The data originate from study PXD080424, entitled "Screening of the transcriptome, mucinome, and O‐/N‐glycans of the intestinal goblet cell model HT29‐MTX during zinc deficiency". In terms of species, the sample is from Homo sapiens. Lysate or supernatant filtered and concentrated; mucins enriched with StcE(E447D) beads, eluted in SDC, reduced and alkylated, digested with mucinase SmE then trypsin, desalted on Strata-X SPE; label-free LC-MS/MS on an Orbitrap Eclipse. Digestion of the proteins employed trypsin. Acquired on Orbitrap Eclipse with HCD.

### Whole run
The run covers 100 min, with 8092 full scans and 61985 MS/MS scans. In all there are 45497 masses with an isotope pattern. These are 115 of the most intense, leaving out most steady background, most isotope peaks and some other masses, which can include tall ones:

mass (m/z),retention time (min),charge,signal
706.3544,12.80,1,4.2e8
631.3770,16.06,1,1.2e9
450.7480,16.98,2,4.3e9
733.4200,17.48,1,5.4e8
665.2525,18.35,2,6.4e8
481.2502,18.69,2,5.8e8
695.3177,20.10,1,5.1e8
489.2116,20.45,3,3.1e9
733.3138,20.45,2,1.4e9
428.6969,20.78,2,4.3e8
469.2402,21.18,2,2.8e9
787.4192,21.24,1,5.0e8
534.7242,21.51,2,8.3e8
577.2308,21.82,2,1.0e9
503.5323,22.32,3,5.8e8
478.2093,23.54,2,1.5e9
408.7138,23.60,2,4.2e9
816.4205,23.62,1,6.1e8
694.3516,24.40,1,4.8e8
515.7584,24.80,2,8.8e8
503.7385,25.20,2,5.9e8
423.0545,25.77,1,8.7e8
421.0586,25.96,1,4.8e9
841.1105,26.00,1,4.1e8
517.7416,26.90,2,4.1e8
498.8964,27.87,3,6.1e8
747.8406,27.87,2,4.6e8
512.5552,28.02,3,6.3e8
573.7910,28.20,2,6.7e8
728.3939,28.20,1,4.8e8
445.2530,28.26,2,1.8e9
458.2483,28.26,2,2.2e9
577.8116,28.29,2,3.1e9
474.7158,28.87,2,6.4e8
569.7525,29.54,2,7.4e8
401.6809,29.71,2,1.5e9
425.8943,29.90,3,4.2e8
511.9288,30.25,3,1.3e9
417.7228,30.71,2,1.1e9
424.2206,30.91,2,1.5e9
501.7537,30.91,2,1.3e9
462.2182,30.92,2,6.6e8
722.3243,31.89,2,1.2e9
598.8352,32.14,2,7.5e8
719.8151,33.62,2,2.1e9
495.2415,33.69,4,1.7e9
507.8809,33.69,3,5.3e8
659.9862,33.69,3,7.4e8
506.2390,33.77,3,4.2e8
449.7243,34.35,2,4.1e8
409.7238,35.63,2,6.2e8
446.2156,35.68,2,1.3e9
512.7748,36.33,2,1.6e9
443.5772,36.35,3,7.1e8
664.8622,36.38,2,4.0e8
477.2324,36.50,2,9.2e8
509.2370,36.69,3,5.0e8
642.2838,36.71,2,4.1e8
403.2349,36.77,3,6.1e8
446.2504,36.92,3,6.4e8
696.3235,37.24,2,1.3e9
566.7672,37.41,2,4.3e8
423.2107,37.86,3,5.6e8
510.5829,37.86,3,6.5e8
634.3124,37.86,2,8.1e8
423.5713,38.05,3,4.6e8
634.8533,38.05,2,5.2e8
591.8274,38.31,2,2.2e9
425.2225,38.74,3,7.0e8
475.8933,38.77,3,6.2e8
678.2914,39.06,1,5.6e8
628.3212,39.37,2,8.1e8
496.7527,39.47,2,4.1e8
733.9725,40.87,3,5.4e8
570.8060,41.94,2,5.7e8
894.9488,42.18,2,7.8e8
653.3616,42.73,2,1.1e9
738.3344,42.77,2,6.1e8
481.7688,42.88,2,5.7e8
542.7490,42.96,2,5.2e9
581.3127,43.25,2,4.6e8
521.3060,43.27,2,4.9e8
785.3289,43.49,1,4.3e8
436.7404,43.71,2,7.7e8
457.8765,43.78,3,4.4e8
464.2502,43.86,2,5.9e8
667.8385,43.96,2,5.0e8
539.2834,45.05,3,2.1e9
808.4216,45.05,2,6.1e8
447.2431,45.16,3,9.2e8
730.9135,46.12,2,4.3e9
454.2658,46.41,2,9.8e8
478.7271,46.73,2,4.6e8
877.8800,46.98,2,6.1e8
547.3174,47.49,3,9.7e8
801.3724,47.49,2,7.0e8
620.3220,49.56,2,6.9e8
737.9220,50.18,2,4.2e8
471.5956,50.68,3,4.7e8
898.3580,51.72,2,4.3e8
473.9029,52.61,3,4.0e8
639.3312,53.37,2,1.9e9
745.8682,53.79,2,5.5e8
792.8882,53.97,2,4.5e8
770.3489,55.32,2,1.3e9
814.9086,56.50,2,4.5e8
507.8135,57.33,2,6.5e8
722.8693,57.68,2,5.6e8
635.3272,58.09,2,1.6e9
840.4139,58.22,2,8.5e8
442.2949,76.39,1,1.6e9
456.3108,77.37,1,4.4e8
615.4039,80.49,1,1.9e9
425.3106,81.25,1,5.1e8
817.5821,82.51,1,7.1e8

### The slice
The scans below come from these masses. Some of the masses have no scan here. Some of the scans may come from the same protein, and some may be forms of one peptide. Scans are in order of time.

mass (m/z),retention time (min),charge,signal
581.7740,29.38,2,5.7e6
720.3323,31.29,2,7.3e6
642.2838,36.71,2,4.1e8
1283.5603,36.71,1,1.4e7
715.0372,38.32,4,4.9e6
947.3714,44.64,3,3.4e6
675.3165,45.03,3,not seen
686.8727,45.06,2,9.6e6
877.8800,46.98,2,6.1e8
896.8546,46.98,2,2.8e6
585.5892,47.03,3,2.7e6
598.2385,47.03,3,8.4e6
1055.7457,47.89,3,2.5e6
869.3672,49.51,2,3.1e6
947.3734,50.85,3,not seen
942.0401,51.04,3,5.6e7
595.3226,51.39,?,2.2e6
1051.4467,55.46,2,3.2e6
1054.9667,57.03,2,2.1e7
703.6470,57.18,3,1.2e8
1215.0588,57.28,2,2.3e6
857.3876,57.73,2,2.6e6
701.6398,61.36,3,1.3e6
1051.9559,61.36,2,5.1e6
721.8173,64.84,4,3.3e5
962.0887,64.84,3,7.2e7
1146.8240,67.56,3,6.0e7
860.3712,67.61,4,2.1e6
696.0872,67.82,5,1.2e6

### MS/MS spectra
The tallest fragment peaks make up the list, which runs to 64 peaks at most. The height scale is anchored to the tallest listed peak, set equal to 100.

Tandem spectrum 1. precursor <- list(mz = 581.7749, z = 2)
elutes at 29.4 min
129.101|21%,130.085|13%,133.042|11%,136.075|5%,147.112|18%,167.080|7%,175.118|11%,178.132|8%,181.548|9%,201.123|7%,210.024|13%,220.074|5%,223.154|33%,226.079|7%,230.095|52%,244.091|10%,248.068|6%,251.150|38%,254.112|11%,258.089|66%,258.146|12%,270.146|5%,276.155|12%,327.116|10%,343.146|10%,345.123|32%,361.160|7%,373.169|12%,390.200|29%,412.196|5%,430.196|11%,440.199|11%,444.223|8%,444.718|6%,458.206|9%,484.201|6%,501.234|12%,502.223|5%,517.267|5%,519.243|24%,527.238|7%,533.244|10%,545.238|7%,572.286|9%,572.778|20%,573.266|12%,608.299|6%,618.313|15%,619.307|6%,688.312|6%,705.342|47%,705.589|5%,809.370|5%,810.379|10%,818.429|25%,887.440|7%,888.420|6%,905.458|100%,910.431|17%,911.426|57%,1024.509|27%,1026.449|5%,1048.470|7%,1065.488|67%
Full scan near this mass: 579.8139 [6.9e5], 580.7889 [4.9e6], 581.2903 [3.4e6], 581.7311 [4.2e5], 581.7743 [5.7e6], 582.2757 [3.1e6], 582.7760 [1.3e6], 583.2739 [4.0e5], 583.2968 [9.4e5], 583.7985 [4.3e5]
Fragment annotation: 147.112 y1+, 276.155 y2+, 390.200 y3+, 519.243 y4+, 618.313 y5+, 705.342 y6+, 818.429 y7+, 905.458 y8+, 1065.488 y9+, 533.244 y9++, 258.089 b2+, 345.123 b3+, 458.206 b4+, 545.238 b5+, 129.101 y1-H2O+, 130.085 y1-NH3+, 258.146 y2-H2O+, 373.169 y3-NH3+, 501.234 y4-H2O+, 502.223 y4-NH3+, 688.312 y6-NH3+, 887.440 y8-H2O+, 888.420 y8-NH3+, 444.223 y8-H2O++, 444.718 y8-NH3++, 1048.470 y9-NH3+, 327.116 b3-H2O+, 440.199 b4-H2O+, 527.238 b5-H2O+, 230.095 a2+, 572.778 p-H2O++, 573.266 p-NH3++, 201.123 internal SL, 220.074 internal C(cam)S-CO, 244.091 internal EN, 248.068 internal C(cam)S, 430.196 internal SVEN, 133.042 imm. C(cam)
Proposed peptides:
#1 PC(cam)SLSVENEK, 99%
Protein: Mucin-5AC (MUC5AC, P98088)

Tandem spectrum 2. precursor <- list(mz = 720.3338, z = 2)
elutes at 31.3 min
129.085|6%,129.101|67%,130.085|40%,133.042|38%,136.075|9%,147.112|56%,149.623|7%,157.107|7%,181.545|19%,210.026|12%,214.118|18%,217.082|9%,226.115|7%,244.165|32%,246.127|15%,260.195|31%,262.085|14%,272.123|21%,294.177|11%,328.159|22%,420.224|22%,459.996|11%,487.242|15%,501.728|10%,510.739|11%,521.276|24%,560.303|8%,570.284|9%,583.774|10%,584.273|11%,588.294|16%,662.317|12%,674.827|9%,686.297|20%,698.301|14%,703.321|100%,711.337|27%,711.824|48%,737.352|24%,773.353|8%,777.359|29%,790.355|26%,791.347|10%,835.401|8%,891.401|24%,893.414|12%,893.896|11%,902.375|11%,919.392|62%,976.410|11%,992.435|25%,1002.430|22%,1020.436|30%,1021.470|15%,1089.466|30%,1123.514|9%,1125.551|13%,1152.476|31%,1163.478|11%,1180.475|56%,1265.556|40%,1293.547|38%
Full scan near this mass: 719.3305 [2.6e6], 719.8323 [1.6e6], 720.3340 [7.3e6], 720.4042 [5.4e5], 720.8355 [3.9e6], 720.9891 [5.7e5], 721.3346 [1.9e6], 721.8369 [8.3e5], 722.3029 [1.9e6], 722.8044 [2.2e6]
Fragment annotation: 147.112 y1+, 260.195 y2+, 420.224 y3+, 521.276 y4+, 737.352 y6+, 1123.514 y10+, 487.242 b4+, 588.294 b5+, 703.321 b6+, 790.355 b7+, 919.392 b8+, 1020.436 b9+, 1180.475 b10+, 1293.547 b11+, 129.101 y1-H2O+, 130.085 y1-NH3+, 1265.556 y11-H2O+, 570.284 b5-H2O+, 686.297 b6-NH3+, 902.375 b8-NH3+, 1002.430 b9-H2O+, 501.728 b9-H2O++, 891.401 a8+, 1152.476 a10+, 711.337 p-H2O++, 711.824 p-NH3++, 217.082 internal TD, 262.085 internal TC(cam), 133.042 imm. C(cam)
Proposed peptides:
#1 RC(cam)GLTDSETC(cam)LK, 99%
Protein: Mucin-5AC (MUC5AC, P98088)

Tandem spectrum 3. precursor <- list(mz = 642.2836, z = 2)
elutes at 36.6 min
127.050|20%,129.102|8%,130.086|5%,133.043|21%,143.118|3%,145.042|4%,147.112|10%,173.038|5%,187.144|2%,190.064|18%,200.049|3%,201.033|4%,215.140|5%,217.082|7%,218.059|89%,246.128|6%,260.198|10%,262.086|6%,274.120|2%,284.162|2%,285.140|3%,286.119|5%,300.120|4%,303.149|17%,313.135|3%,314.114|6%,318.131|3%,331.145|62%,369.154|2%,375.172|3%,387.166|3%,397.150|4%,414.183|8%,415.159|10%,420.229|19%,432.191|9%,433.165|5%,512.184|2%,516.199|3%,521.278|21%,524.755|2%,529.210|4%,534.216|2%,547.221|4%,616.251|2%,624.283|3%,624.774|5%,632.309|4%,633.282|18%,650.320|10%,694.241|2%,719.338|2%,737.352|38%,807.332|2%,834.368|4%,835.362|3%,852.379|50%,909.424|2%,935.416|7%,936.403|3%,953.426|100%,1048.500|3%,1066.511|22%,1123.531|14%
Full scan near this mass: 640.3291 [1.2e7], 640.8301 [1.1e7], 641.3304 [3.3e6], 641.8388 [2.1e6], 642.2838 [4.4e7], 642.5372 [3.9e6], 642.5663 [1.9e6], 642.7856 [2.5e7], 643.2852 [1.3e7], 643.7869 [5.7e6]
Relative to scan 2, the neutral mass is about 156.10 Da lighter. Shared peaks include scan 2's y1+, y2+, y3+, y4+, y6+ and y10+. Shifted by that mass: that scan's b4+ to 331.145 (b3+ here), b5+ to 432.191 (b4+ here), b6+ to 547.221 (b5+ here).
Fragment annotation: 147.112 y1+, 260.198 y2+, 420.229 y3+, 521.278 y4+, 650.320 y5+, 737.352 y6+, 852.379 y7+, 953.426 y8+, 1066.511 y9+, 1123.531 y10+, 218.059 b2+, 331.145 b3+, 432.191 b4+, 547.221 b5+, 129.102 y1-H2O+, 130.086 y1-NH3+, 632.309 y5-H2O+, 719.338 y6-H2O+, 834.368 y7-H2O+, 935.416 y8-H2O+, 936.403 y8-NH3+, 1048.500 y9-H2O+, 524.755 y9-H2O++, 200.049 b2-H2O+, 313.135 b3-H2O+, 414.183 b4-H2O+, 529.210 b5-H2O+, 133.043 a1+, 190.064 a2+, 303.149 a3+, 633.282 p-H2O++, 187.144 internal LT-CO, 215.140 internal LT, 217.082 internal TD, 246.128 internal C(cam)L-CO, 262.086 internal TC(cam), 274.120 internal C(cam)L, 300.120 internal SET-H2O, 318.131 internal SET, 375.172 internal TC(cam)L
Proposed peptides:
#1 C(cam)GLTDSETC(cam)LK, 99%
Protein: Mucin-5AC (MUC5AC, P98088)

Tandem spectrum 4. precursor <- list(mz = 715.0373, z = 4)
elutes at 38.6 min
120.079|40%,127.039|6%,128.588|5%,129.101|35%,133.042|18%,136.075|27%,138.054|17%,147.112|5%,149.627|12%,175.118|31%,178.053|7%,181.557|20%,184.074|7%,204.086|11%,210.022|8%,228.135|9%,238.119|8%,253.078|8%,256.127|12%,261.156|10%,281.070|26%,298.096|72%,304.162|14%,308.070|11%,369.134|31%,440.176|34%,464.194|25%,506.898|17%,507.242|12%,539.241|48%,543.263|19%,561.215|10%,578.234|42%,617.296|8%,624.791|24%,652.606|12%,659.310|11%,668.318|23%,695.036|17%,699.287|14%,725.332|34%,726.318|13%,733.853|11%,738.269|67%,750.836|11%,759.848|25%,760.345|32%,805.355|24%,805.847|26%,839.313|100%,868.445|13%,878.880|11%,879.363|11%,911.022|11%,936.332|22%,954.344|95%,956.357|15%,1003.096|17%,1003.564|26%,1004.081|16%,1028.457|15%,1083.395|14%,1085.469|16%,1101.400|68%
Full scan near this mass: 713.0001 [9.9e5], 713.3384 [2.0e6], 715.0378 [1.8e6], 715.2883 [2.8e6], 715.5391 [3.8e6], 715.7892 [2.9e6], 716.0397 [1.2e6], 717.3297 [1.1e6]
Fragment annotation: 175.118 y1+, 304.162 y2+, 464.194 y3+, 578.234 y4+, 738.269 y5+, 839.313 y6+, 954.344 y7+, 1101.400 y8+, 298.096 b2+, 369.134 b3+, 440.176 b4+, 539.241 b5+, 543.263 b10++, 624.791 b11++, 668.318 b12++, 725.332 b13++, 805.355 b14++, 878.880 b15++, 561.215 y4-NH3+, 936.332 y7-H2O+, 1083.395 y8-H2O+, 659.310 b12-H2O++, 133.042 a1+, 120.079 imm. F, 136.075 imm. Y
Proposed peptides:
#1 C(cam)HAAVKPGTYYSNC(cam)M(ox)FDTC(cam)NC(cam)ER, 99%
Protein: Mucin-5AC (MUC5AC, P98088)

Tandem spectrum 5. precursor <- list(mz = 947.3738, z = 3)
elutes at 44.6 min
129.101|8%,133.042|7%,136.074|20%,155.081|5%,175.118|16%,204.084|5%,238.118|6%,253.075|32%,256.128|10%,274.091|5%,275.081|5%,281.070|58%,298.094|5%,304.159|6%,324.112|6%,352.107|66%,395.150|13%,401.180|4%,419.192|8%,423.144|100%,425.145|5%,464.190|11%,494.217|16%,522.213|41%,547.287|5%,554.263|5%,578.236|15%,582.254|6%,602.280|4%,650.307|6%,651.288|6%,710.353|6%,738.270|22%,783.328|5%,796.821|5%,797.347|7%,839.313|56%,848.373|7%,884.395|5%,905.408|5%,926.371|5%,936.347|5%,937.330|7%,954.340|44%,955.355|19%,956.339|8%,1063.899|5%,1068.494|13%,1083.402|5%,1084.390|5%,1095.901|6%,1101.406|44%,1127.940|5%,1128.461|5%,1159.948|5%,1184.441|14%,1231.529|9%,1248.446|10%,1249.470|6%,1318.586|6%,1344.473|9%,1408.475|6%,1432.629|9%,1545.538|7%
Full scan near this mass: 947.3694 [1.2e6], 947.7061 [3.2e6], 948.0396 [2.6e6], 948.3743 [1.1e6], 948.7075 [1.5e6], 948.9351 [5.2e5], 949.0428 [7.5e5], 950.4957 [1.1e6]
Relative to scan 4, the neutral mass is about 17.02 Da lighter. Shared peaks include that scan's y1+, y2+, y3+, y4+, y5+, y6+, y7+ and y8+. Moved by the same mass: scan 4's b2+ to 281.070, b3+ to 352.107, b4+ to 423.144, b5+ to 522.213.
Fragment annotation: 175.118 y1+, 304.159 y2+, 464.190 y3+, 578.236 y4+, 738.270 y5+, 839.313 y6+, 954.340 y7+, 1101.406 y8+, 1248.446 y9+, 1408.475 y10+, 1095.901 y17++, 1159.948 y18++, 281.070 b2+, 352.107 b3+, 423.144 b4+, 522.213 b5+, 650.307 b6+, 1068.494 b10+, 1318.586 b12+, 1432.629 b13+, 1083.402 y8-H2O+, 1084.390 y8-NH3+, 1184.441 y9-CH4SO+, 1344.473 y10-CH4SO+, 1063.899 y17-CH4SO++, 651.288 b12-NH3++, 253.075 a2+, 324.112 a3+, 395.150 a4+, 494.217 a5+, 155.081 internal PG, 238.118 internal PGT-H2O, 256.128 internal PGT, 275.081 internal NC(cam), 419.192 internal PGTY, 582.254 internal PGTYY, 133.042 imm. C(cam), 136.074 imm. Y
Proposed peptides:
#1 C(pyrocam)HAAVKPGTYYSNC(cam)M(ox)FDTC(cam)NC(cam)ER, 75%
#2 another sequence or form, 25%
Protein: Mucin-5AC (MUC5AC, P98088), if the peptide is right

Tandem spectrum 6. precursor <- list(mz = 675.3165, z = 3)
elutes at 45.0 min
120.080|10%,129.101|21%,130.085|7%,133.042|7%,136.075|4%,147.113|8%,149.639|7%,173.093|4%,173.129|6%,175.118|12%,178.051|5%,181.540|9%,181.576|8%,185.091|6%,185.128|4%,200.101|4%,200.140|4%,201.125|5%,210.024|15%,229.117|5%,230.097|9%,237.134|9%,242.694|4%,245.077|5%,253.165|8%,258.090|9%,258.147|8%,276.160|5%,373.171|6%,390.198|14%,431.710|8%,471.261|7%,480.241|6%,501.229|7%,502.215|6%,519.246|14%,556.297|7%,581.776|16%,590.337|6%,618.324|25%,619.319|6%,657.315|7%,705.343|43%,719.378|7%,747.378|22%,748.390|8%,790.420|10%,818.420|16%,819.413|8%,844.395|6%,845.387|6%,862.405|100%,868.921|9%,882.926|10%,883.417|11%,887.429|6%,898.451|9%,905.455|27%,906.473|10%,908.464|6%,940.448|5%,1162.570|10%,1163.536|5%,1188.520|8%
Relative to scan 1, the neutral mass is about 861.39 Da heavier. Shared peaks include that scan's y1+, y2+, y3+, y4+, y6+, y7+ and y8+.
Fragment annotation: 147.113 y1+, 276.160 y2+, 390.198 y3+, 519.246 y4+, 705.343 y6+, 818.420 y7+, 905.455 y8+, 581.776 y10++, 471.261 b4+, 618.324 b5+, 747.378 b6+, 862.405 b7+, 431.710 b7++, 480.241 b8++, 129.101 y1-H2O+, 130.085 y1-NH3+, 258.147 y2-H2O+, 373.171 y3-NH3+, 501.229 y4-H2O+, 502.215 y4-NH3+, 253.165 b2-NH3+, 844.395 b7-H2O+, 845.387 b7-NH3+, 1188.520 b10-H2O+, 590.337 a5+, 173.129 internal SL-CO, 201.125 internal SL, 229.117 internal VE, 230.097 internal PC(cam)-CO, 245.077 internal ED, 258.090 internal PC(cam), 120.080 imm. F, 133.042 imm. C(cam)
Proposed peptides:
#1 IRNSFEDPC(cam)SLSVENEK, 99%
Protein: Mucin-5AC (MUC5AC, P98088)

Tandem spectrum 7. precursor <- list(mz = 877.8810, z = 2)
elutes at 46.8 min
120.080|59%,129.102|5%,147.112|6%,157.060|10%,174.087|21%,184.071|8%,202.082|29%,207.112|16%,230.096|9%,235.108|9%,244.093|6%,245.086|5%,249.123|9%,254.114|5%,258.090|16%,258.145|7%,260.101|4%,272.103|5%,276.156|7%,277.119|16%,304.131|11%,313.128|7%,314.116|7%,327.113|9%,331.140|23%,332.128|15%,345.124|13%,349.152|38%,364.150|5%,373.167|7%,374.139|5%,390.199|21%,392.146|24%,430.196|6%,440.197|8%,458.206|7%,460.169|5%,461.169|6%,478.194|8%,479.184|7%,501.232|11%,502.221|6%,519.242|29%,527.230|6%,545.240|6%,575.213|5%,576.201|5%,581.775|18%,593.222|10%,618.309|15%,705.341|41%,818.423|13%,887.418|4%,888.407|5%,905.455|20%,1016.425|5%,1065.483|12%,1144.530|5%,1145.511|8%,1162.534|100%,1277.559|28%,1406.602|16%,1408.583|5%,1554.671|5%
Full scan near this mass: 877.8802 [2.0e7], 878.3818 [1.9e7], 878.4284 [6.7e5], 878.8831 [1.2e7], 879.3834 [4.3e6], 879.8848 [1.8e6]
Compared with scan 6, this peptide measures about 269.18 Da lighter. The peaks in common include that scan's y1+, y2+, y3+, y4+, y6+, y7+, y8+ and y10++. Moved by the same mass: that scan's b4+ to 202.082 (b2+ here), b5+ to 349.152 (b3+ here), b6+ to 478.194 (b4+ here), b7+ to 593.222 (b5+ here).
Fragment annotation: 147.112 y1+, 276.156 y2+, 390.199 y3+, 519.242 y4+, 618.309 y5+, 705.341 y6+, 818.423 y7+, 905.455 y8+, 1065.483 y9+, 1162.534 y10+, 581.775 y10++, 1277.559 y11+, 1406.602 y12+, 202.082 b2+, 349.152 b3+, 478.194 b4+, 593.222 b5+, 129.102 y1-H2O+, 258.145 y2-H2O+, 373.167 y3-NH3+, 501.232 y4-H2O+, 502.221 y4-NH3+, 1144.530 y10-H2O+, 1145.511 y10-NH3+, 184.071 b2-H2O+, 331.140 b3-H2O+, 332.128 b3-NH3+, 461.169 b4-NH3+, 575.213 b5-H2O+, 576.201 b5-NH3+, 174.087 a2+, 207.112 internal SF-CO, 230.096 internal PC(cam)-CO, 235.108 internal SF, 244.093 internal EN, 249.123 internal FE-CO, 258.090 internal PC(cam), 277.119 internal FE, 327.113 internal PC(cam)S-H2O, 345.124 internal PC(cam)S, 364.150 internal SFE, 392.146 internal FED, 430.196 internal SVEN, 458.206 internal PC(cam)SL, 545.240 internal PC(cam)SLS, 120.080 imm. F
Proposed peptides:
#1 NSFEDPC(cam)SLSVENEK, 99%
Protein: Mucin-5AC (MUC5AC, P98088)

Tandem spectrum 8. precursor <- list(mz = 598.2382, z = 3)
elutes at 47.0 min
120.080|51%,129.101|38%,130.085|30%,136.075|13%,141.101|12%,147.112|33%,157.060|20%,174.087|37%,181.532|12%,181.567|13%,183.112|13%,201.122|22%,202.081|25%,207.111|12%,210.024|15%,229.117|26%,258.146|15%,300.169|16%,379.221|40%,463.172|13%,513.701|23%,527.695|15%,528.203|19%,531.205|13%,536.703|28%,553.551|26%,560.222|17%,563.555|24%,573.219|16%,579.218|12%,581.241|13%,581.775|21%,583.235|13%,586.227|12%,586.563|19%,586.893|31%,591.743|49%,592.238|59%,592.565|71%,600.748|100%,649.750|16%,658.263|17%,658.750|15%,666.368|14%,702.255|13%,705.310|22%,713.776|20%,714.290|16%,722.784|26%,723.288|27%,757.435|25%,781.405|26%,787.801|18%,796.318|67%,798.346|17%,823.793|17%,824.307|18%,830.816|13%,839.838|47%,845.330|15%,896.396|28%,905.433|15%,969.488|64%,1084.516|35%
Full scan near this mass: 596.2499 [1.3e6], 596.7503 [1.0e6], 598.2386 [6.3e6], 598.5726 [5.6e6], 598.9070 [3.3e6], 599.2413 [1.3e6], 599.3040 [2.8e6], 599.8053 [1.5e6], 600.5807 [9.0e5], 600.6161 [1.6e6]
Fragment annotation: 147.112 y1+, 581.775 y10++, 658.263 y11++, 722.784 y12++, 796.318 y13++, 839.838 y14++, 560.222 y14+++, 202.081 b2+, 129.101 y1-H2O+, 130.085 y1-NH3+, 258.146 y2-H2O+, 649.750 y11-NH3++, 713.776 y12-H2O++, 787.801 y13-NH3++, 174.087 a2+, 592.238 p-H2O+++, 592.565 p-NH3+++, 120.080 imm. F, 723.288 y12++ M+1
Proposed peptides:
#1 NSFEDPC(cam)SLSVENEK and a calcium ion in place of two protons (+37.947 Da), position not fixed by the fragments, 40%
#2 another sequence or form, 60%
Protein: Mucin-5AC (MUC5AC, P98088), if the peptide is right

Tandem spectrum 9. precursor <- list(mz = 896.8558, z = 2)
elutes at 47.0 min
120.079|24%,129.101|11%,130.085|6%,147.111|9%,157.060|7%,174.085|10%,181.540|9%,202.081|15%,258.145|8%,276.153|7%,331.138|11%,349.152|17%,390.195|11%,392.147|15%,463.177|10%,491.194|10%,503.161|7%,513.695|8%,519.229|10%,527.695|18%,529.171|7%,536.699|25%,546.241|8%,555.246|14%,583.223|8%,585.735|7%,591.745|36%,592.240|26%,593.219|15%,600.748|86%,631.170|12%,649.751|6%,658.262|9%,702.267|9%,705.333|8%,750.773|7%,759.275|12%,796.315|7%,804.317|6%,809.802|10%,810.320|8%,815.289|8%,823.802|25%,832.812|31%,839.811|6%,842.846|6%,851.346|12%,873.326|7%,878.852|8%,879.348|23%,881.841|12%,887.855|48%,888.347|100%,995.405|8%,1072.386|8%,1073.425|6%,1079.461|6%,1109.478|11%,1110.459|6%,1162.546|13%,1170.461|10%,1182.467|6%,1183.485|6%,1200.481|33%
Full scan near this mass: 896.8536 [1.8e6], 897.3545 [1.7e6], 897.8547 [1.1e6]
Against scan 7, this peptide measures about 37.95 Da heavier. Recurring here: scan 7's b2+, b3+, y1+, y2+, y3+, y6+ and y10+. Moved by the same mass: that scan's b5+ to 631.170.
Fragment annotation: 147.111 y1+, 276.153 y2+, 390.195 y3+, 705.333 y6+, 1162.546 y10+, 658.262 y11++, 796.315 y13++, 202.081 b2+, 349.152 b3+, 631.170 b5+, 129.101 y1-H2O+, 130.085 y1-NH3+, 258.145 y2-H2O+, 649.751 y11-NH3++, 331.138 b3-H2O+, 174.085 a2+, 887.855 p-H2O++, 888.347 p-NH3++, 120.079 imm. F
Proposed peptides:
#1 NSFEDPC(cam)SLSVENEK, carrying a calcium ion in place of two protons (+37.947 Da) at an undetermined site, 90%
Protein: Mucin-5AC (MUC5AC, P98088)

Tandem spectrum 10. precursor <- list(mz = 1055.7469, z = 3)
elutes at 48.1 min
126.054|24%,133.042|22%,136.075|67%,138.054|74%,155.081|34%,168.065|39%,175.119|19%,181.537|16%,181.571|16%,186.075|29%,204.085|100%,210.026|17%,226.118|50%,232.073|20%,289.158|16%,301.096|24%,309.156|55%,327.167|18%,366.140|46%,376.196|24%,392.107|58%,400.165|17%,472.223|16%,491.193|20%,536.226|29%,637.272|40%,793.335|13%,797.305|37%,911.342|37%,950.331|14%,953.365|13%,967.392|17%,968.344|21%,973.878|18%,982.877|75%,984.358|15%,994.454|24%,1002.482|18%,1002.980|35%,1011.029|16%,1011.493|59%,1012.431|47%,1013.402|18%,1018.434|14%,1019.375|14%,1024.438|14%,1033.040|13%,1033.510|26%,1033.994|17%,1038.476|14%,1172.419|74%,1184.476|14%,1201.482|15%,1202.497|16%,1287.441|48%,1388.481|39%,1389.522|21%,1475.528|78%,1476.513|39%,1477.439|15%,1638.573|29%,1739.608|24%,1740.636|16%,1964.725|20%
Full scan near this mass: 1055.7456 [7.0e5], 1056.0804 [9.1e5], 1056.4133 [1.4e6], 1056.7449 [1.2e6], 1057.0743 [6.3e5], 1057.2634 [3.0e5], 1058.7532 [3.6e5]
Fragment annotation: 175.119 y1+, 289.158 y3+, 376.196 y4+, 536.226 y5+, 637.272 y6+, 797.305 y7+, 911.342 y8+, 1172.419 y10+, 1287.441 y11+, 1388.481 y12+, 1475.528 y13+, 1638.573 y14+, 1739.608 y15+, 1964.725 y18+, 982.877 y18++, 232.073 b2+, 392.107 b3+, 967.392 b9+, 1201.482 b11+, 973.878 y18-H2O++, 950.331 b9-NH3+, 133.042 a1+, 155.081 internal PG, 226.118 internal APG, 327.167 internal PGAT, 136.075 imm. Y
Proposed peptides:
#1 C(cam)AC(cam)VYNGAAYAPGATYSTDC(cam)TNC(cam)TC(cam)SGGR, 99%
Protein: Mucin-5AC (MUC5AC, P98088)

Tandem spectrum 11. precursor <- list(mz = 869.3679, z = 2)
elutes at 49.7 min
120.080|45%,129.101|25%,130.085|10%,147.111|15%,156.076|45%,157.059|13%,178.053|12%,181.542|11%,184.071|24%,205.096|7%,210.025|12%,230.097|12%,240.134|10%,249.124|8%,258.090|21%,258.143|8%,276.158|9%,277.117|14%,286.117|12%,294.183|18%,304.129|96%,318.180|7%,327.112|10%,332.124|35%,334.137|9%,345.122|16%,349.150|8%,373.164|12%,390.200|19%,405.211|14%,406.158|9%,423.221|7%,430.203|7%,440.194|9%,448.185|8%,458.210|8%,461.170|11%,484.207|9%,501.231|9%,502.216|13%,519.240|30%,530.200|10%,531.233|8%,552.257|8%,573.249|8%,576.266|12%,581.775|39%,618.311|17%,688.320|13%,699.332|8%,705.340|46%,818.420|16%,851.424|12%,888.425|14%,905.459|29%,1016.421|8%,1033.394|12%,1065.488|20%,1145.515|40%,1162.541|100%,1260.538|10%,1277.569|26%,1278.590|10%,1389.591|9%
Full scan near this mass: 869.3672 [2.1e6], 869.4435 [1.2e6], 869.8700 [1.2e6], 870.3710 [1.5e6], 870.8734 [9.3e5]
Fragment annotation: nothing assigned
Proposed peptides: none found

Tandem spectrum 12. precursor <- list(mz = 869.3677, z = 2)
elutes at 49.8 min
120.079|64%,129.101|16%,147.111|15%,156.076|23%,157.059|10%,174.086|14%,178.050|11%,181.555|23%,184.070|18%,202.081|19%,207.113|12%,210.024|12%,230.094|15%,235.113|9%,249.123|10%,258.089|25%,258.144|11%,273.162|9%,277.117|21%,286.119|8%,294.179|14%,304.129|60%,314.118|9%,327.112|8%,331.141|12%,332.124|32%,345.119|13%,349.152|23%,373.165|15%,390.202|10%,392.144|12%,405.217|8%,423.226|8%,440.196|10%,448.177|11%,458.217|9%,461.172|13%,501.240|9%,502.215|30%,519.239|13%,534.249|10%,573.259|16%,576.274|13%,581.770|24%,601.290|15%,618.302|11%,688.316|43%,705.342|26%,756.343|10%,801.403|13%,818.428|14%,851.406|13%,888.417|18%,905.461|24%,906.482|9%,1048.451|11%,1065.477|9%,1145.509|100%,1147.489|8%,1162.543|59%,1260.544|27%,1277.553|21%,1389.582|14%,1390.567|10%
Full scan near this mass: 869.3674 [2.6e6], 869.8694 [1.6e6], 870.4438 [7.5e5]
Fragment annotation: nothing assigned
Proposed peptides: no reliable match

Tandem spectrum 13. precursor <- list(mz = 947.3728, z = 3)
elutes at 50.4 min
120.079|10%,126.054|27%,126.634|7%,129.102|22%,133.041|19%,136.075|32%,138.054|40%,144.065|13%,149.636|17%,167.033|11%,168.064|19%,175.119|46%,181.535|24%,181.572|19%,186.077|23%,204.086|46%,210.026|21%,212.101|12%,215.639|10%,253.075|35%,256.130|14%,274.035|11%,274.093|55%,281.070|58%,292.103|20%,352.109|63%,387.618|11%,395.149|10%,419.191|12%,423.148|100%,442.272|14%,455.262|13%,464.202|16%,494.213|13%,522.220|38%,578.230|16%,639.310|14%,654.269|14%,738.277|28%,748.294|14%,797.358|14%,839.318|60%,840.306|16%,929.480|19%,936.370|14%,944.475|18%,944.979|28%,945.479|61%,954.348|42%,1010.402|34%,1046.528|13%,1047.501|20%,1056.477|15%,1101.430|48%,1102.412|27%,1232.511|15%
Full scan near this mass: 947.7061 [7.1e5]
Fragment annotation: 175.119 y1+, 464.202 y3+, 578.230 y4+, 738.277 y5+, 839.318 y6+, 954.348 y7+, 1101.430 y8+, 281.070 b2+, 352.109 b3+, 423.148 b4+, 522.220 b5+, 253.075 a2+, 395.149 a4+, 120.079 imm. F, 136.075 imm. Y
Proposed peptides:
#1 C(pyrocam)HAAVKP(ox)GTYYSNC(cam)MFDTC(cam)NC(cam)ER, 30%
#2 C(pyrocam)HAAVKPGTYYSNC(cam)M(ox)FDTC(cam)NC(cam)ER, 10%
#3 another sequence or form, 60%
The peaks do not settle the modification site.
Protein: Mucin-5AC (MUC5AC, P98088), if the peptide is right

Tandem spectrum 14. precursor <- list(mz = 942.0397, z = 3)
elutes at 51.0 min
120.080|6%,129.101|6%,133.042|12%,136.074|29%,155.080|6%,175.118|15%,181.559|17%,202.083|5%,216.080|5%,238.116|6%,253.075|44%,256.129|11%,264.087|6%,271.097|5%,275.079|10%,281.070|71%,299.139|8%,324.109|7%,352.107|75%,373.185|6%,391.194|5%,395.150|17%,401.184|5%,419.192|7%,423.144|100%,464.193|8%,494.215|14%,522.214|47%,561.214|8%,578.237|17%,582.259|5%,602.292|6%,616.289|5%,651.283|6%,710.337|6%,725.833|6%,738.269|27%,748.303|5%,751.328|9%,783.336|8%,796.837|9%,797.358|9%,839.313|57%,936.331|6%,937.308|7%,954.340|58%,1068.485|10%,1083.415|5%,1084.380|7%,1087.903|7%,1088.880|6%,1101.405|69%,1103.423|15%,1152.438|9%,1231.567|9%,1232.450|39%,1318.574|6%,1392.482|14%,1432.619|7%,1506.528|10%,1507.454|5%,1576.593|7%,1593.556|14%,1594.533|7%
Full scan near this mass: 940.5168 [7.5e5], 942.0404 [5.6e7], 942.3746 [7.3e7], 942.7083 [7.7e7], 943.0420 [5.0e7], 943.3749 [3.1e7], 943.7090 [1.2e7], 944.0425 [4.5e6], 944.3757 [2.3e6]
Against scan 4, the neutral mass is about 33.02 Da lighter. The peaks in common include scan 4's y1+, y3+, y4+, y5+, y6+, y7+ and y8+.
Fragment annotation: 175.118 y1+, 464.193 y3+, 578.237 y4+, 738.269 y5+, 839.313 y6+, 954.340 y7+, 1101.405 y8+, 1232.450 y9+, 1392.482 y10+, 1506.528 y11+, 1593.556 y12+, 1087.903 y17++, 281.070 b2+, 352.107 b3+, 423.144 b4+, 522.214 b5+, 1068.485 b10+, 1231.567 b11+, 616.289 b11++, 1318.574 b12+, 1432.619 b13+, 796.837 b14++, 561.214 y4-NH3+, 936.331 y7-H2O+, 937.308 y7-NH3+, 1083.415 y8-H2O+, 1084.380 y8-NH3+, 651.283 b12-NH3++, 253.075 a2+, 324.109 a3+, 395.150 a4+, 494.215 a5+, 155.080 internal PG, 202.083 internal SN, 256.129 internal PGT, 275.079 internal NC(cam), 419.192 internal PGTY, 582.259 internal PGTYY, 120.080 imm. F, 133.042 imm. C(cam), 136.074 imm. Y
Proposed peptides:
#1 C(pyrocam)HAAVKPGTYYSNC(cam)MFDTC(cam)NC(cam)ER, 75%
#2 another sequence or form, 25%
Protein: Mucin-5AC (MUC5AC, P98088), if the peptide is right

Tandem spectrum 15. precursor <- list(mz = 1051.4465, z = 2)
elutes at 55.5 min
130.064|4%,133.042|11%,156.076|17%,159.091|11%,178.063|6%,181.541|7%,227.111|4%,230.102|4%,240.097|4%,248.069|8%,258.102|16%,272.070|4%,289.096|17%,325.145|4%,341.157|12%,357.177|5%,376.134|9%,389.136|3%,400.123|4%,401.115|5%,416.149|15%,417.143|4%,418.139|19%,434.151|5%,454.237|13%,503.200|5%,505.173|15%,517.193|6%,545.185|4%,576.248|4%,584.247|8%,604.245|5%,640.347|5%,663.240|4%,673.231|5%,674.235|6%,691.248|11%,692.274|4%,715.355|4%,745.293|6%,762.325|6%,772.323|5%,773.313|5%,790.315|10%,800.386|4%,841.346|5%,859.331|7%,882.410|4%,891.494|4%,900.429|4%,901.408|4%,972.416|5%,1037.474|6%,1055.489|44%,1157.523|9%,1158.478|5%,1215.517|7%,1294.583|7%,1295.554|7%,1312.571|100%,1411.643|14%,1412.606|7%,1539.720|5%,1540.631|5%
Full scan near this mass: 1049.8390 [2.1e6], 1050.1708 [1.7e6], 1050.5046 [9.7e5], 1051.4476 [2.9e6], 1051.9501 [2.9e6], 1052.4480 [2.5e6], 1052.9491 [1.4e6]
Fragment annotation: 156.076 y1+, 227.111 y2+, 341.157 y4+, 454.237 y5+, 640.347 y7+, 901.408 y9+, 1055.489 y11+, 1215.517 y12+, 1312.571 y13+, 1411.643 y14+, 434.151 b3+, 691.248 b5+, 790.315 b6+, 1037.474 y11-H2O+, 1294.583 y13-H2O+, 545.185 b4-NH3+, 673.231 b5-H2O+, 674.235 b5-NH3+, 762.325 a6+, 248.069 internal SC(cam), 289.096 internal C(cam)Q, 357.177 internal QEV, 418.139 internal C(cam)QE, 133.042 imm. C(cam), 159.091 imm. W
Proposed peptides:
#1 WSC(cam)QEVPC(cam)PGTC(cam)SVLGGAH, 99%
Protein: Mucin-5AC (MUC5AC, P98088)

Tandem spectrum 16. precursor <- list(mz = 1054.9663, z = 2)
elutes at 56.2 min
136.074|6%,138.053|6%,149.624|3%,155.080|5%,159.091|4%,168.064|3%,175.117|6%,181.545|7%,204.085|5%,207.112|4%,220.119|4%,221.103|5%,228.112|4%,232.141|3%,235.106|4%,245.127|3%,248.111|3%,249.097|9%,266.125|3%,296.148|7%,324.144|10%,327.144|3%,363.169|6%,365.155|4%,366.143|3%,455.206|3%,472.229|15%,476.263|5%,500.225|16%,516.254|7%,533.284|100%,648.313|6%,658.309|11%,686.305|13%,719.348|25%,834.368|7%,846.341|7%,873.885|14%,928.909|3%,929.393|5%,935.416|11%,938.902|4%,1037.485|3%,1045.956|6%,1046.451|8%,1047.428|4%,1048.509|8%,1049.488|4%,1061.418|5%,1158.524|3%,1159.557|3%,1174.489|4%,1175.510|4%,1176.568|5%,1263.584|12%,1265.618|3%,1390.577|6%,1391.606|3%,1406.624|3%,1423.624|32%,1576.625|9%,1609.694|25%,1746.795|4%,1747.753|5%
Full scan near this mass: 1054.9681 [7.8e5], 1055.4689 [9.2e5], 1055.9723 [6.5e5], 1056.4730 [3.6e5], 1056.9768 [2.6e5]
Fragment annotation: 175.117 y1+, 232.141 y2+, 476.263 y4+, 533.284 y5+, 648.313 y6+, 719.348 y7+, 834.368 y8+, 935.416 y9+, 1048.509 y10+, 1176.568 y11+, 1263.584 y12+, 1423.624 y13+, 1609.694 y14+, 1746.795 y15+, 873.885 y15++, 235.106 b2+, 363.169 b3+, 500.225 b4+, 686.305 b5+, 846.341 b6+, 1061.418 b8+, 1174.489 b9+, 1390.577 b11+, 1576.625 b13+, 516.254 y5-NH3+, 1159.557 y11-NH3+, 1406.624 y13-NH3+, 928.909 y16-H2O++, 929.393 y16-NH3++, 207.112 a2+, 472.229 a4+, 658.309 a5+, 1045.956 p-H2O++, 1046.451 p-NH3++, 155.080 internal GP, 245.127 internal PF, 266.125 internal QH, 296.148 internal HW-CO, 324.144 internal HW, 136.074 imm. Y, 159.091 imm. W
Proposed peptides:
#1 YAQHWC(cam)SQLTDADGPFGR, 99%
Protein: Mucin-5AC (MUC5AC, P98088)

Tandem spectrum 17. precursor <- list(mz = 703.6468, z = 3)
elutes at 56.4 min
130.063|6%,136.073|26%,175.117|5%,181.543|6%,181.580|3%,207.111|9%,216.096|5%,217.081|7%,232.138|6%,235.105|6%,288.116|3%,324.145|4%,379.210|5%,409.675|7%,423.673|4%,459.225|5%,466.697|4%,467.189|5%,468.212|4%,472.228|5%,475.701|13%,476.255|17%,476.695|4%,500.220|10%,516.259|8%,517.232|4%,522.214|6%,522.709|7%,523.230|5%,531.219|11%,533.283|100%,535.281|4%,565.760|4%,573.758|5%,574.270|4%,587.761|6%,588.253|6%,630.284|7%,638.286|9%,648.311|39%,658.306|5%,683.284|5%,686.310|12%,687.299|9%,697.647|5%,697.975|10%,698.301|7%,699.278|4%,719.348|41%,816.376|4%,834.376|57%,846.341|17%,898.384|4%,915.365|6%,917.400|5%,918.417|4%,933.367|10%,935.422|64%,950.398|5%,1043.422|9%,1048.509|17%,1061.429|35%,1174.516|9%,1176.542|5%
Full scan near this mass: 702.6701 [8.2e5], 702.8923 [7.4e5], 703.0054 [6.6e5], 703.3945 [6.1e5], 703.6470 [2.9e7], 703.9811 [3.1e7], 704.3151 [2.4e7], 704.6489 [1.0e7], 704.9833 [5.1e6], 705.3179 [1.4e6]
Same neutral mass as scan 16, at another charge and at about the same time. Shared peaks include scan 16's y2+, y4+, y5+, y6+, y7+, y8+, y9+ and y10+.
Fragment annotation: 175.117 y1+, 232.138 y2+, 379.210 y3+, 476.255 y4+, 533.283 y5+, 648.311 y6+, 719.348 y7+, 834.376 y8+, 935.422 y9+, 468.212 y9++, 1048.509 y10+, 235.105 b2+, 500.220 b4+, 686.310 b5+, 846.341 b6+, 423.673 b6++, 933.367 b7+, 467.189 b7++, 1061.429 b8+, 531.219 b8++, 1174.516 b9+, 587.761 b9++, 638.286 b10++, 516.259 y5-NH3+, 816.376 y8-H2O+, 917.400 y9-H2O+, 915.365 b7-H2O+, 1043.422 b8-H2O+, 522.214 b8-H2O++, 522.709 b8-NH3++, 207.111 a2+, 472.228 a4+, 658.306 a5+, 697.647 p-H2O+++, 697.975 p-NH3+++, 217.081 internal TD, 324.145 internal HW, 136.073 imm. Y
Proposed peptides:
#1 YAQHWC(cam)SQLTDADGPFGR, 99%
Protein: Mucin-5AC (MUC5AC, P98088)

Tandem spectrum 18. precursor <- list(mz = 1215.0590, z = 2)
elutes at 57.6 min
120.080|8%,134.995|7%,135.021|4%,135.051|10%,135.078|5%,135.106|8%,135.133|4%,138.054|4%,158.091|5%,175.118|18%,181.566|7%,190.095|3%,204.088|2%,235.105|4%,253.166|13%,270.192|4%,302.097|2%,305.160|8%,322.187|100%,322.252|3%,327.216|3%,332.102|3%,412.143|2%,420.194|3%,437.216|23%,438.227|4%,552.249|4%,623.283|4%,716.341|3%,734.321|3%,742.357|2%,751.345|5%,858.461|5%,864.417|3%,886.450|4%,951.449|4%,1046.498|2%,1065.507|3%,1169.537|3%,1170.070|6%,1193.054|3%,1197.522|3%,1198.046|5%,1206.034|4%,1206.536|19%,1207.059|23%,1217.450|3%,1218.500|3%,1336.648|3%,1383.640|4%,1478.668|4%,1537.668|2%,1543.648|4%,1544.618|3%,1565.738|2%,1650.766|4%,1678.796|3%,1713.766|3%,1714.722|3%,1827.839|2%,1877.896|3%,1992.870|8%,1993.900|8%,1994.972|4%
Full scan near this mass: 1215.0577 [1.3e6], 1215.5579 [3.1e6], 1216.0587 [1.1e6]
Fragment annotation: 175.118 y1+, 322.187 y2+, 437.216 y3+, 552.249 y4+, 623.283 y5+, 751.345 y6+, 864.417 y7+, 951.449 y8+, 1065.507 y9+, 1383.640 y12+, 1543.648 y13+, 1713.766 y15+, 270.192 b2+, 327.216 b3+, 716.341 b6+, 886.450 b8+, 1046.498 b9+, 1478.668 b13+, 1678.796 b15+, 1877.896 b17+, 1992.870 b18+, 158.091 y1-NH3+, 305.160 y2-NH3+, 420.194 y3-NH3+, 734.321 y6-NH3+, 253.166 b2-NH3+, 858.461 a8+, 1206.034 p-H2O++, 1206.536 p-NH3++, 302.097 internal ADD, 332.102 internal C(cam)GN, 120.080 imm. F
Proposed peptides:
#1 LRGQTC(cam)GLC(cam)GNFNSIQADDFR, 99%
Protein: Mucin-5AC (MUC5AC, P98088)

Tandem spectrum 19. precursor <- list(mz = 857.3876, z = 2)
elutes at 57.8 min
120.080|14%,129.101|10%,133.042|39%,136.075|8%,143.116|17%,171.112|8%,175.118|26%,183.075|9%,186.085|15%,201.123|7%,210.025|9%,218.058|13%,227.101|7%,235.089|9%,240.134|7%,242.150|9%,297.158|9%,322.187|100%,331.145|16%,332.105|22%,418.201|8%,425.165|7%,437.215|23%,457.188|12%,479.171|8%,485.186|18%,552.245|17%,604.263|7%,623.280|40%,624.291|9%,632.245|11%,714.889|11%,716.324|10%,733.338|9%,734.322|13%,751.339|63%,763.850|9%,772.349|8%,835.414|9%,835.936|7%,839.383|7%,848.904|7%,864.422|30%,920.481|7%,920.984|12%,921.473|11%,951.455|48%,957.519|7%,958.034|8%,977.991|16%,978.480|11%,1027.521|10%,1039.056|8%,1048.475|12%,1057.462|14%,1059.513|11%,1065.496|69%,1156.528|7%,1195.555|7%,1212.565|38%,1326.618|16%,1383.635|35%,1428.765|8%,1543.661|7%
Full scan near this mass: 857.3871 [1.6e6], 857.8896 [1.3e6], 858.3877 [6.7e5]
Compared with scan 18, this peptide measures about 715.34 Da lighter. Shared peaks include scan 18's y4+, y5+, y6+, y7+, y8+, y9+, y12+ and y13+. Shifted by that mass: that scan's b8+ to 171.112 (b2+ here).
Fragment annotation: 175.118 y1+, 322.187 y2+, 437.215 y3+, 552.245 y4+, 623.280 y5+, 751.339 y6+, 864.422 y7+, 951.455 y8+, 1065.496 y9+, 1212.565 y10+, 1326.618 y11+, 1383.635 y12+, 1543.661 y13+, 171.112 b2+, 331.145 b3+, 1048.475 y9-NH3+, 485.186 b5-NH3+, 632.245 b6-NH3+, 143.116 a2+, 201.123 internal SI, 218.058 internal C(cam)G, 242.150 internal IQ, 332.105 internal C(cam)GN, 479.171 internal C(cam)GNF, 120.080 imm. F, 133.042 imm. C(cam)
Proposed peptides:
#1 GLC(cam)GNFNSIQADDFR, 99%
Protein: Mucin-5AC (MUC5AC, P98088)

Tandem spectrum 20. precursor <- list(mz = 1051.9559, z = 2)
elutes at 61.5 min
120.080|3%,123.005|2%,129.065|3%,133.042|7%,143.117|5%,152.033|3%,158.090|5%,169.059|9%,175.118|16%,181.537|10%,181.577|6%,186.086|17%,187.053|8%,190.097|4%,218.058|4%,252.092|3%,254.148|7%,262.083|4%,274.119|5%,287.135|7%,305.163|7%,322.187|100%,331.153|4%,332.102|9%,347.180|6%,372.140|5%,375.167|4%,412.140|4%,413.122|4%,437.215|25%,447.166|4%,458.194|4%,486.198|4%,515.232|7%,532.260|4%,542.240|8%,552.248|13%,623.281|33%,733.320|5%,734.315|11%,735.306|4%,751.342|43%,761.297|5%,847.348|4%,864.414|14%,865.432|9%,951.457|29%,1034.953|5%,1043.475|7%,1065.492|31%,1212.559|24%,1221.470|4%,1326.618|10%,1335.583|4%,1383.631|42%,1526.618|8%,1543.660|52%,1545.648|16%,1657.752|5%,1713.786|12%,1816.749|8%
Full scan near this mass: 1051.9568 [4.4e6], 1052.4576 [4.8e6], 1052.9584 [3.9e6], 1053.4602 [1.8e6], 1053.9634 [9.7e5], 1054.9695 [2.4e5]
Relative to scan 18, this peptide measures about 326.21 Da lighter. Shared peaks include that scan's y5+, y6+, y7+, y8+, y9+, y12+, y13+ and y15+.
Fragment annotation: 175.118 y1+, 322.187 y2+, 437.215 y3+, 552.248 y4+, 623.281 y5+, 751.342 y6+, 864.414 y7+, 951.457 y8+, 1065.492 y9+, 1212.559 y10+, 1326.618 y11+, 1383.631 y12+, 1543.660 y13+, 1713.786 y15+, 447.166 b4+, 158.090 y1-NH3+, 305.163 y2-NH3+, 733.320 y6-H2O+, 734.315 y6-NH3+, 1526.618 y13-NH3+, 372.140 b3-H2O+, 542.240 b5-H2O+, 1221.470 b11-H2O+, 218.058 internal C(cam)G, 332.102 internal C(cam)GN, 120.080 imm. F, 133.042 imm. C(cam)
Proposed peptides:
#1 QTC(cam)GLC(cam)GNFNSIQADDFR, 99%
Protein: Mucin-5AC (MUC5AC, P98088)

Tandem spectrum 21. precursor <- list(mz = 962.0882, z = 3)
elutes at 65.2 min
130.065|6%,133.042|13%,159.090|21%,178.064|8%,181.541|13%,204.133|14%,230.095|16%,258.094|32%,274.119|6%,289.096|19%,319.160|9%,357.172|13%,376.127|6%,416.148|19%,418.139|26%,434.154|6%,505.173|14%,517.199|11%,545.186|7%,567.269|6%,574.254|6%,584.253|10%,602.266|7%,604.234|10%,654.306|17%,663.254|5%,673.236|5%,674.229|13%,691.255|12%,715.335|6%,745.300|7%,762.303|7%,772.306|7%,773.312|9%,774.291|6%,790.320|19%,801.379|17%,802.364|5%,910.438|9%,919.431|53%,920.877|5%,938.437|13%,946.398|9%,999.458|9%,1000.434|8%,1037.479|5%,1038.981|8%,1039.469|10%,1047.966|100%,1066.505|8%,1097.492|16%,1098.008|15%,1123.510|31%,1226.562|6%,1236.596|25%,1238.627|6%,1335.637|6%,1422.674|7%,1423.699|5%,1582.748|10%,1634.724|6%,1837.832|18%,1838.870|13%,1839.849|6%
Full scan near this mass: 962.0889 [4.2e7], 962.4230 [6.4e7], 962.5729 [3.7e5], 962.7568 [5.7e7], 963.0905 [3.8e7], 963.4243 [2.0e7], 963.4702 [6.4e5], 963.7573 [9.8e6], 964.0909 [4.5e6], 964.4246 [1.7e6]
Relative to scan 15, the neutral mass is about 782.36 Da heavier. Shared peaks include scan 15's b3+, b5+ and b6+. Shifted by that mass: scan 15's y1+ to 938.437 (y8+ here), y4+ to 1123.510 (y11+ here), y5+ to 1236.596 (y12+ here), y11+ to 1837.832 (y18+ here).
Fragment annotation: 204.133 y2+, 319.160 y3+, 567.269 y5+, 654.306 y6+, 801.379 y7+, 938.437 y8+, 1066.505 y10+, 1123.510 y11+, 1236.596 y12+, 1422.674 y14+, 1582.748 y15+, 1837.832 y18+, 919.431 y18++, 999.458 y19++, 1047.966 y20++, 1097.492 y21++, 274.119 b2+, 434.154 b3+, 691.255 b5+, 790.320 b6+, 910.438 y18-H2O++, 1038.981 y20-H2O++, 1039.469 y20-NH3++, 545.186 b4-NH3+, 673.236 b5-H2O+, 674.229 b5-NH3+, 772.306 b6-H2O+, 663.254 a5+, 289.096 internal C(cam)Q, 376.127 internal SC(cam)Q, 418.139 internal C(cam)QE, 505.173 internal SC(cam)QE, 133.042 imm. C(cam), 159.090 imm. W
Proposed peptides:
#1 WSC(cam)QEVPC(cam)PGTC(cam)SVLGGAHFSTFDGK, 99%
Protein: Mucin-5AC (MUC5AC, P98088)

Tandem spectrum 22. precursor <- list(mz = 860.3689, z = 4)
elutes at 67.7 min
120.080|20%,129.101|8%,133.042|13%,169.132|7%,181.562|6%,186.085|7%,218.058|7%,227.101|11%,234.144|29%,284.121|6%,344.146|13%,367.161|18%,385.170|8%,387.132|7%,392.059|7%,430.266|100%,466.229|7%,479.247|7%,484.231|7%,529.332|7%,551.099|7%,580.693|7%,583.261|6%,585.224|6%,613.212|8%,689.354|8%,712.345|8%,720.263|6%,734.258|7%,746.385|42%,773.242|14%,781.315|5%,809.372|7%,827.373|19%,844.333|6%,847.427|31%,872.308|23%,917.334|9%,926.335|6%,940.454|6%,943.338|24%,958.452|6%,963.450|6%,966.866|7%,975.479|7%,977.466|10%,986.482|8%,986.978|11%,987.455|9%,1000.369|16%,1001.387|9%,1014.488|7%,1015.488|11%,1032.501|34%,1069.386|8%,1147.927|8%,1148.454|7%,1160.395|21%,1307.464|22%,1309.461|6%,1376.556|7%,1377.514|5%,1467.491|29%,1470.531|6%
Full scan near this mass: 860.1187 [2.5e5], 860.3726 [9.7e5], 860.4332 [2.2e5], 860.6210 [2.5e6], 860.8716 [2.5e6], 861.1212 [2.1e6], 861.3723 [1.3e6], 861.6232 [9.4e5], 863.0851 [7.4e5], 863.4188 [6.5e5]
Fragment annotation: 234.144 y2+, 430.266 y4+, 529.332 y5+, 689.354 y6+, 746.385 y7+, 847.427 y8+, 975.479 y9+, 1032.501 y10+, 986.482 y19++, 613.212 b5+, 773.242 b6+, 872.308 b7+, 943.338 b8+, 1000.369 b9+, 1160.395 b10+, 580.693 b10++, 1307.464 b11+, 1467.491 b12+, 734.258 b12++, 926.335 b16++, 129.101 y1-H2O+, 958.452 y9-NH3+, 479.247 y9-H2O++, 1014.488 y10-H2O+, 1015.488 y10-NH3+, 977.466 y19-H2O++, 917.334 b16-H2O++, 966.866 b17-H2O++, 186.085 internal GQ, 218.058 internal GC(cam), 227.101 internal PE, 344.146 internal LDD, 385.170 internal PEGT, 387.132 internal C(cam)PE, 120.080 imm. F, 133.042 imm. C(cam), 986.978 y19++ M+1
Proposed peptides:
#1 AC(cam)EDHC(cam)VAGC(cam)FC(cam)PEGTVLDDIGQTGC(cam)VPVSK, 99%
Protein: Mucin-5AC (MUC5AC, P98088)

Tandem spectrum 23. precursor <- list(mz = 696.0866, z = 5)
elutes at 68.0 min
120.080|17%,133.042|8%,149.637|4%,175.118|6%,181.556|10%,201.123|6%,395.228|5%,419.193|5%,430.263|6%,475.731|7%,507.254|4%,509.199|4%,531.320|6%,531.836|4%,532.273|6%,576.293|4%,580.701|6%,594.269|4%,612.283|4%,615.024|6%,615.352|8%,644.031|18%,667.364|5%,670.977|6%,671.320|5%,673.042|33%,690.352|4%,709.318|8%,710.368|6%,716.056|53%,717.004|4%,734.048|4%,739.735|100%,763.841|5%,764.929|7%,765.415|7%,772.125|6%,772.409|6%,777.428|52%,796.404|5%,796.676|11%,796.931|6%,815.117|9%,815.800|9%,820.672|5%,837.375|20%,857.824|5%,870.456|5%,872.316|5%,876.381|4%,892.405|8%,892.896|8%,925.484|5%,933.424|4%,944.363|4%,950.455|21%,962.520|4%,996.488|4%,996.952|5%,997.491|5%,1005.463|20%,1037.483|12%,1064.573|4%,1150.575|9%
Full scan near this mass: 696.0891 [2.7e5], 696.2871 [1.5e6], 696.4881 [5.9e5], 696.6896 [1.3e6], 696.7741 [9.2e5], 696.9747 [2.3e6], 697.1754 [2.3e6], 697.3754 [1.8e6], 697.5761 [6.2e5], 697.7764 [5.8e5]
Fragment annotation: nothing assigned
Proposed peptides: none found

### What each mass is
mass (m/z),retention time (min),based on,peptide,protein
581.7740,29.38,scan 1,PC(cam)SLSVENEK,MUC5AC
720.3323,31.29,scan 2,RC(cam)GLTDSETC(cam)LK,MUC5AC
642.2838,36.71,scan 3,C(cam)GLTDSETC(cam)LK,MUC5AC
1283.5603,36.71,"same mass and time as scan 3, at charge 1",C(cam)GLTDSETC(cam)LK,MUC5AC
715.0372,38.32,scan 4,C(cam)HAAVKPGTYYSNC(cam)M(ox)FDTC(cam)NC(cam)ER,MUC5AC
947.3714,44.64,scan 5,C(pyrocam)HAAVKPGTYYSNC(cam)M(ox)FDTC(cam)NC(cam)ER (uncertain),"MUC5AC, if the peptide is right"
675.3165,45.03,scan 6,IRNSFEDPC(cam)SLSVENEK,MUC5AC
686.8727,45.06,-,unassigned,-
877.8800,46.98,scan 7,NSFEDPC(cam)SLSVENEK,MUC5AC
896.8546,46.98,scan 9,"NSFEDPC(cam)SLSVENEK, carrying a calcium ion in place of two protons (+37.947 Da) at an undetermined site",MUC5AC
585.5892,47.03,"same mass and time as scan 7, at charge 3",NSFEDPC(cam)SLSVENEK,MUC5AC
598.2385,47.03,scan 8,"NSFEDPC(cam)SLSVENEK, carrying a calcium ion in place of two protons (+37.947 Da) at an undetermined site (only a guess)","MUC5AC, if the peptide is right"
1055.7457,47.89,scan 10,C(cam)AC(cam)VYNGAAYAPGATYSTDC(cam)TNC(cam)TC(cam)SGGR,MUC5AC
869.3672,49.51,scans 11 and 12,unassigned,-
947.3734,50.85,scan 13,C(pyrocam)HAAVKP(ox)GTYYSNC(cam)MFDTC(cam)NC(cam)ER (only a guess),"MUC5AC, if the peptide is right"
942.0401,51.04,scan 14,C(pyrocam)HAAVKPGTYYSNC(cam)MFDTC(cam)NC(cam)ER (uncertain),"MUC5AC, if the peptide is right"
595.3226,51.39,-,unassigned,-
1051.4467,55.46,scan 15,WSC(cam)QEVPC(cam)PGTC(cam)SVLGGAH,MUC5AC
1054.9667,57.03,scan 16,YAQHWC(cam)SQLTDADGPFGR,MUC5AC
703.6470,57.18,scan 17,YAQHWC(cam)SQLTDADGPFGR,MUC5AC
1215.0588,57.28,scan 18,LRGQTC(cam)GLC(cam)GNFNSIQADDFR,MUC5AC
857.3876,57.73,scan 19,GLC(cam)GNFNSIQADDFR,MUC5AC
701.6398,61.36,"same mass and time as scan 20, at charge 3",QTC(cam)GLC(cam)GNFNSIQADDFR,MUC5AC
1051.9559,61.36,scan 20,QTC(cam)GLC(cam)GNFNSIQADDFR,MUC5AC
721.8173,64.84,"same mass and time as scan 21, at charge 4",WSC(cam)QEVPC(cam)PGTC(cam)SVLGGAHFSTFDGK,MUC5AC
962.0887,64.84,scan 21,WSC(cam)QEVPC(cam)PGTC(cam)SVLGGAHFSTFDGK,MUC5AC
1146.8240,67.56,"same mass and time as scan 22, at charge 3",AC(cam)EDHC(cam)VAGC(cam)FC(cam)PEGTVLDDIGQTGC(cam)VPVSK,MUC5AC
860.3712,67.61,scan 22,AC(cam)EDHC(cam)VAGC(cam)FC(cam)PEGTVLDDIGQTGC(cam)VPVSK,MUC5AC
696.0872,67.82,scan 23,unassigned,-

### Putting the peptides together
- Scans 1, 2, 3, 4, 6, 7, 9, 10, 15, 16, 17, 18, 19, 20, 21 and 22: 14 peptides of Mucin-5AC (MUC5AC, P98088). These scans cover residues 363-448, 477-488, 563-583 and 609-666 of its 5654 residues. Scans 5, 8, 13 and 14 may belong here too.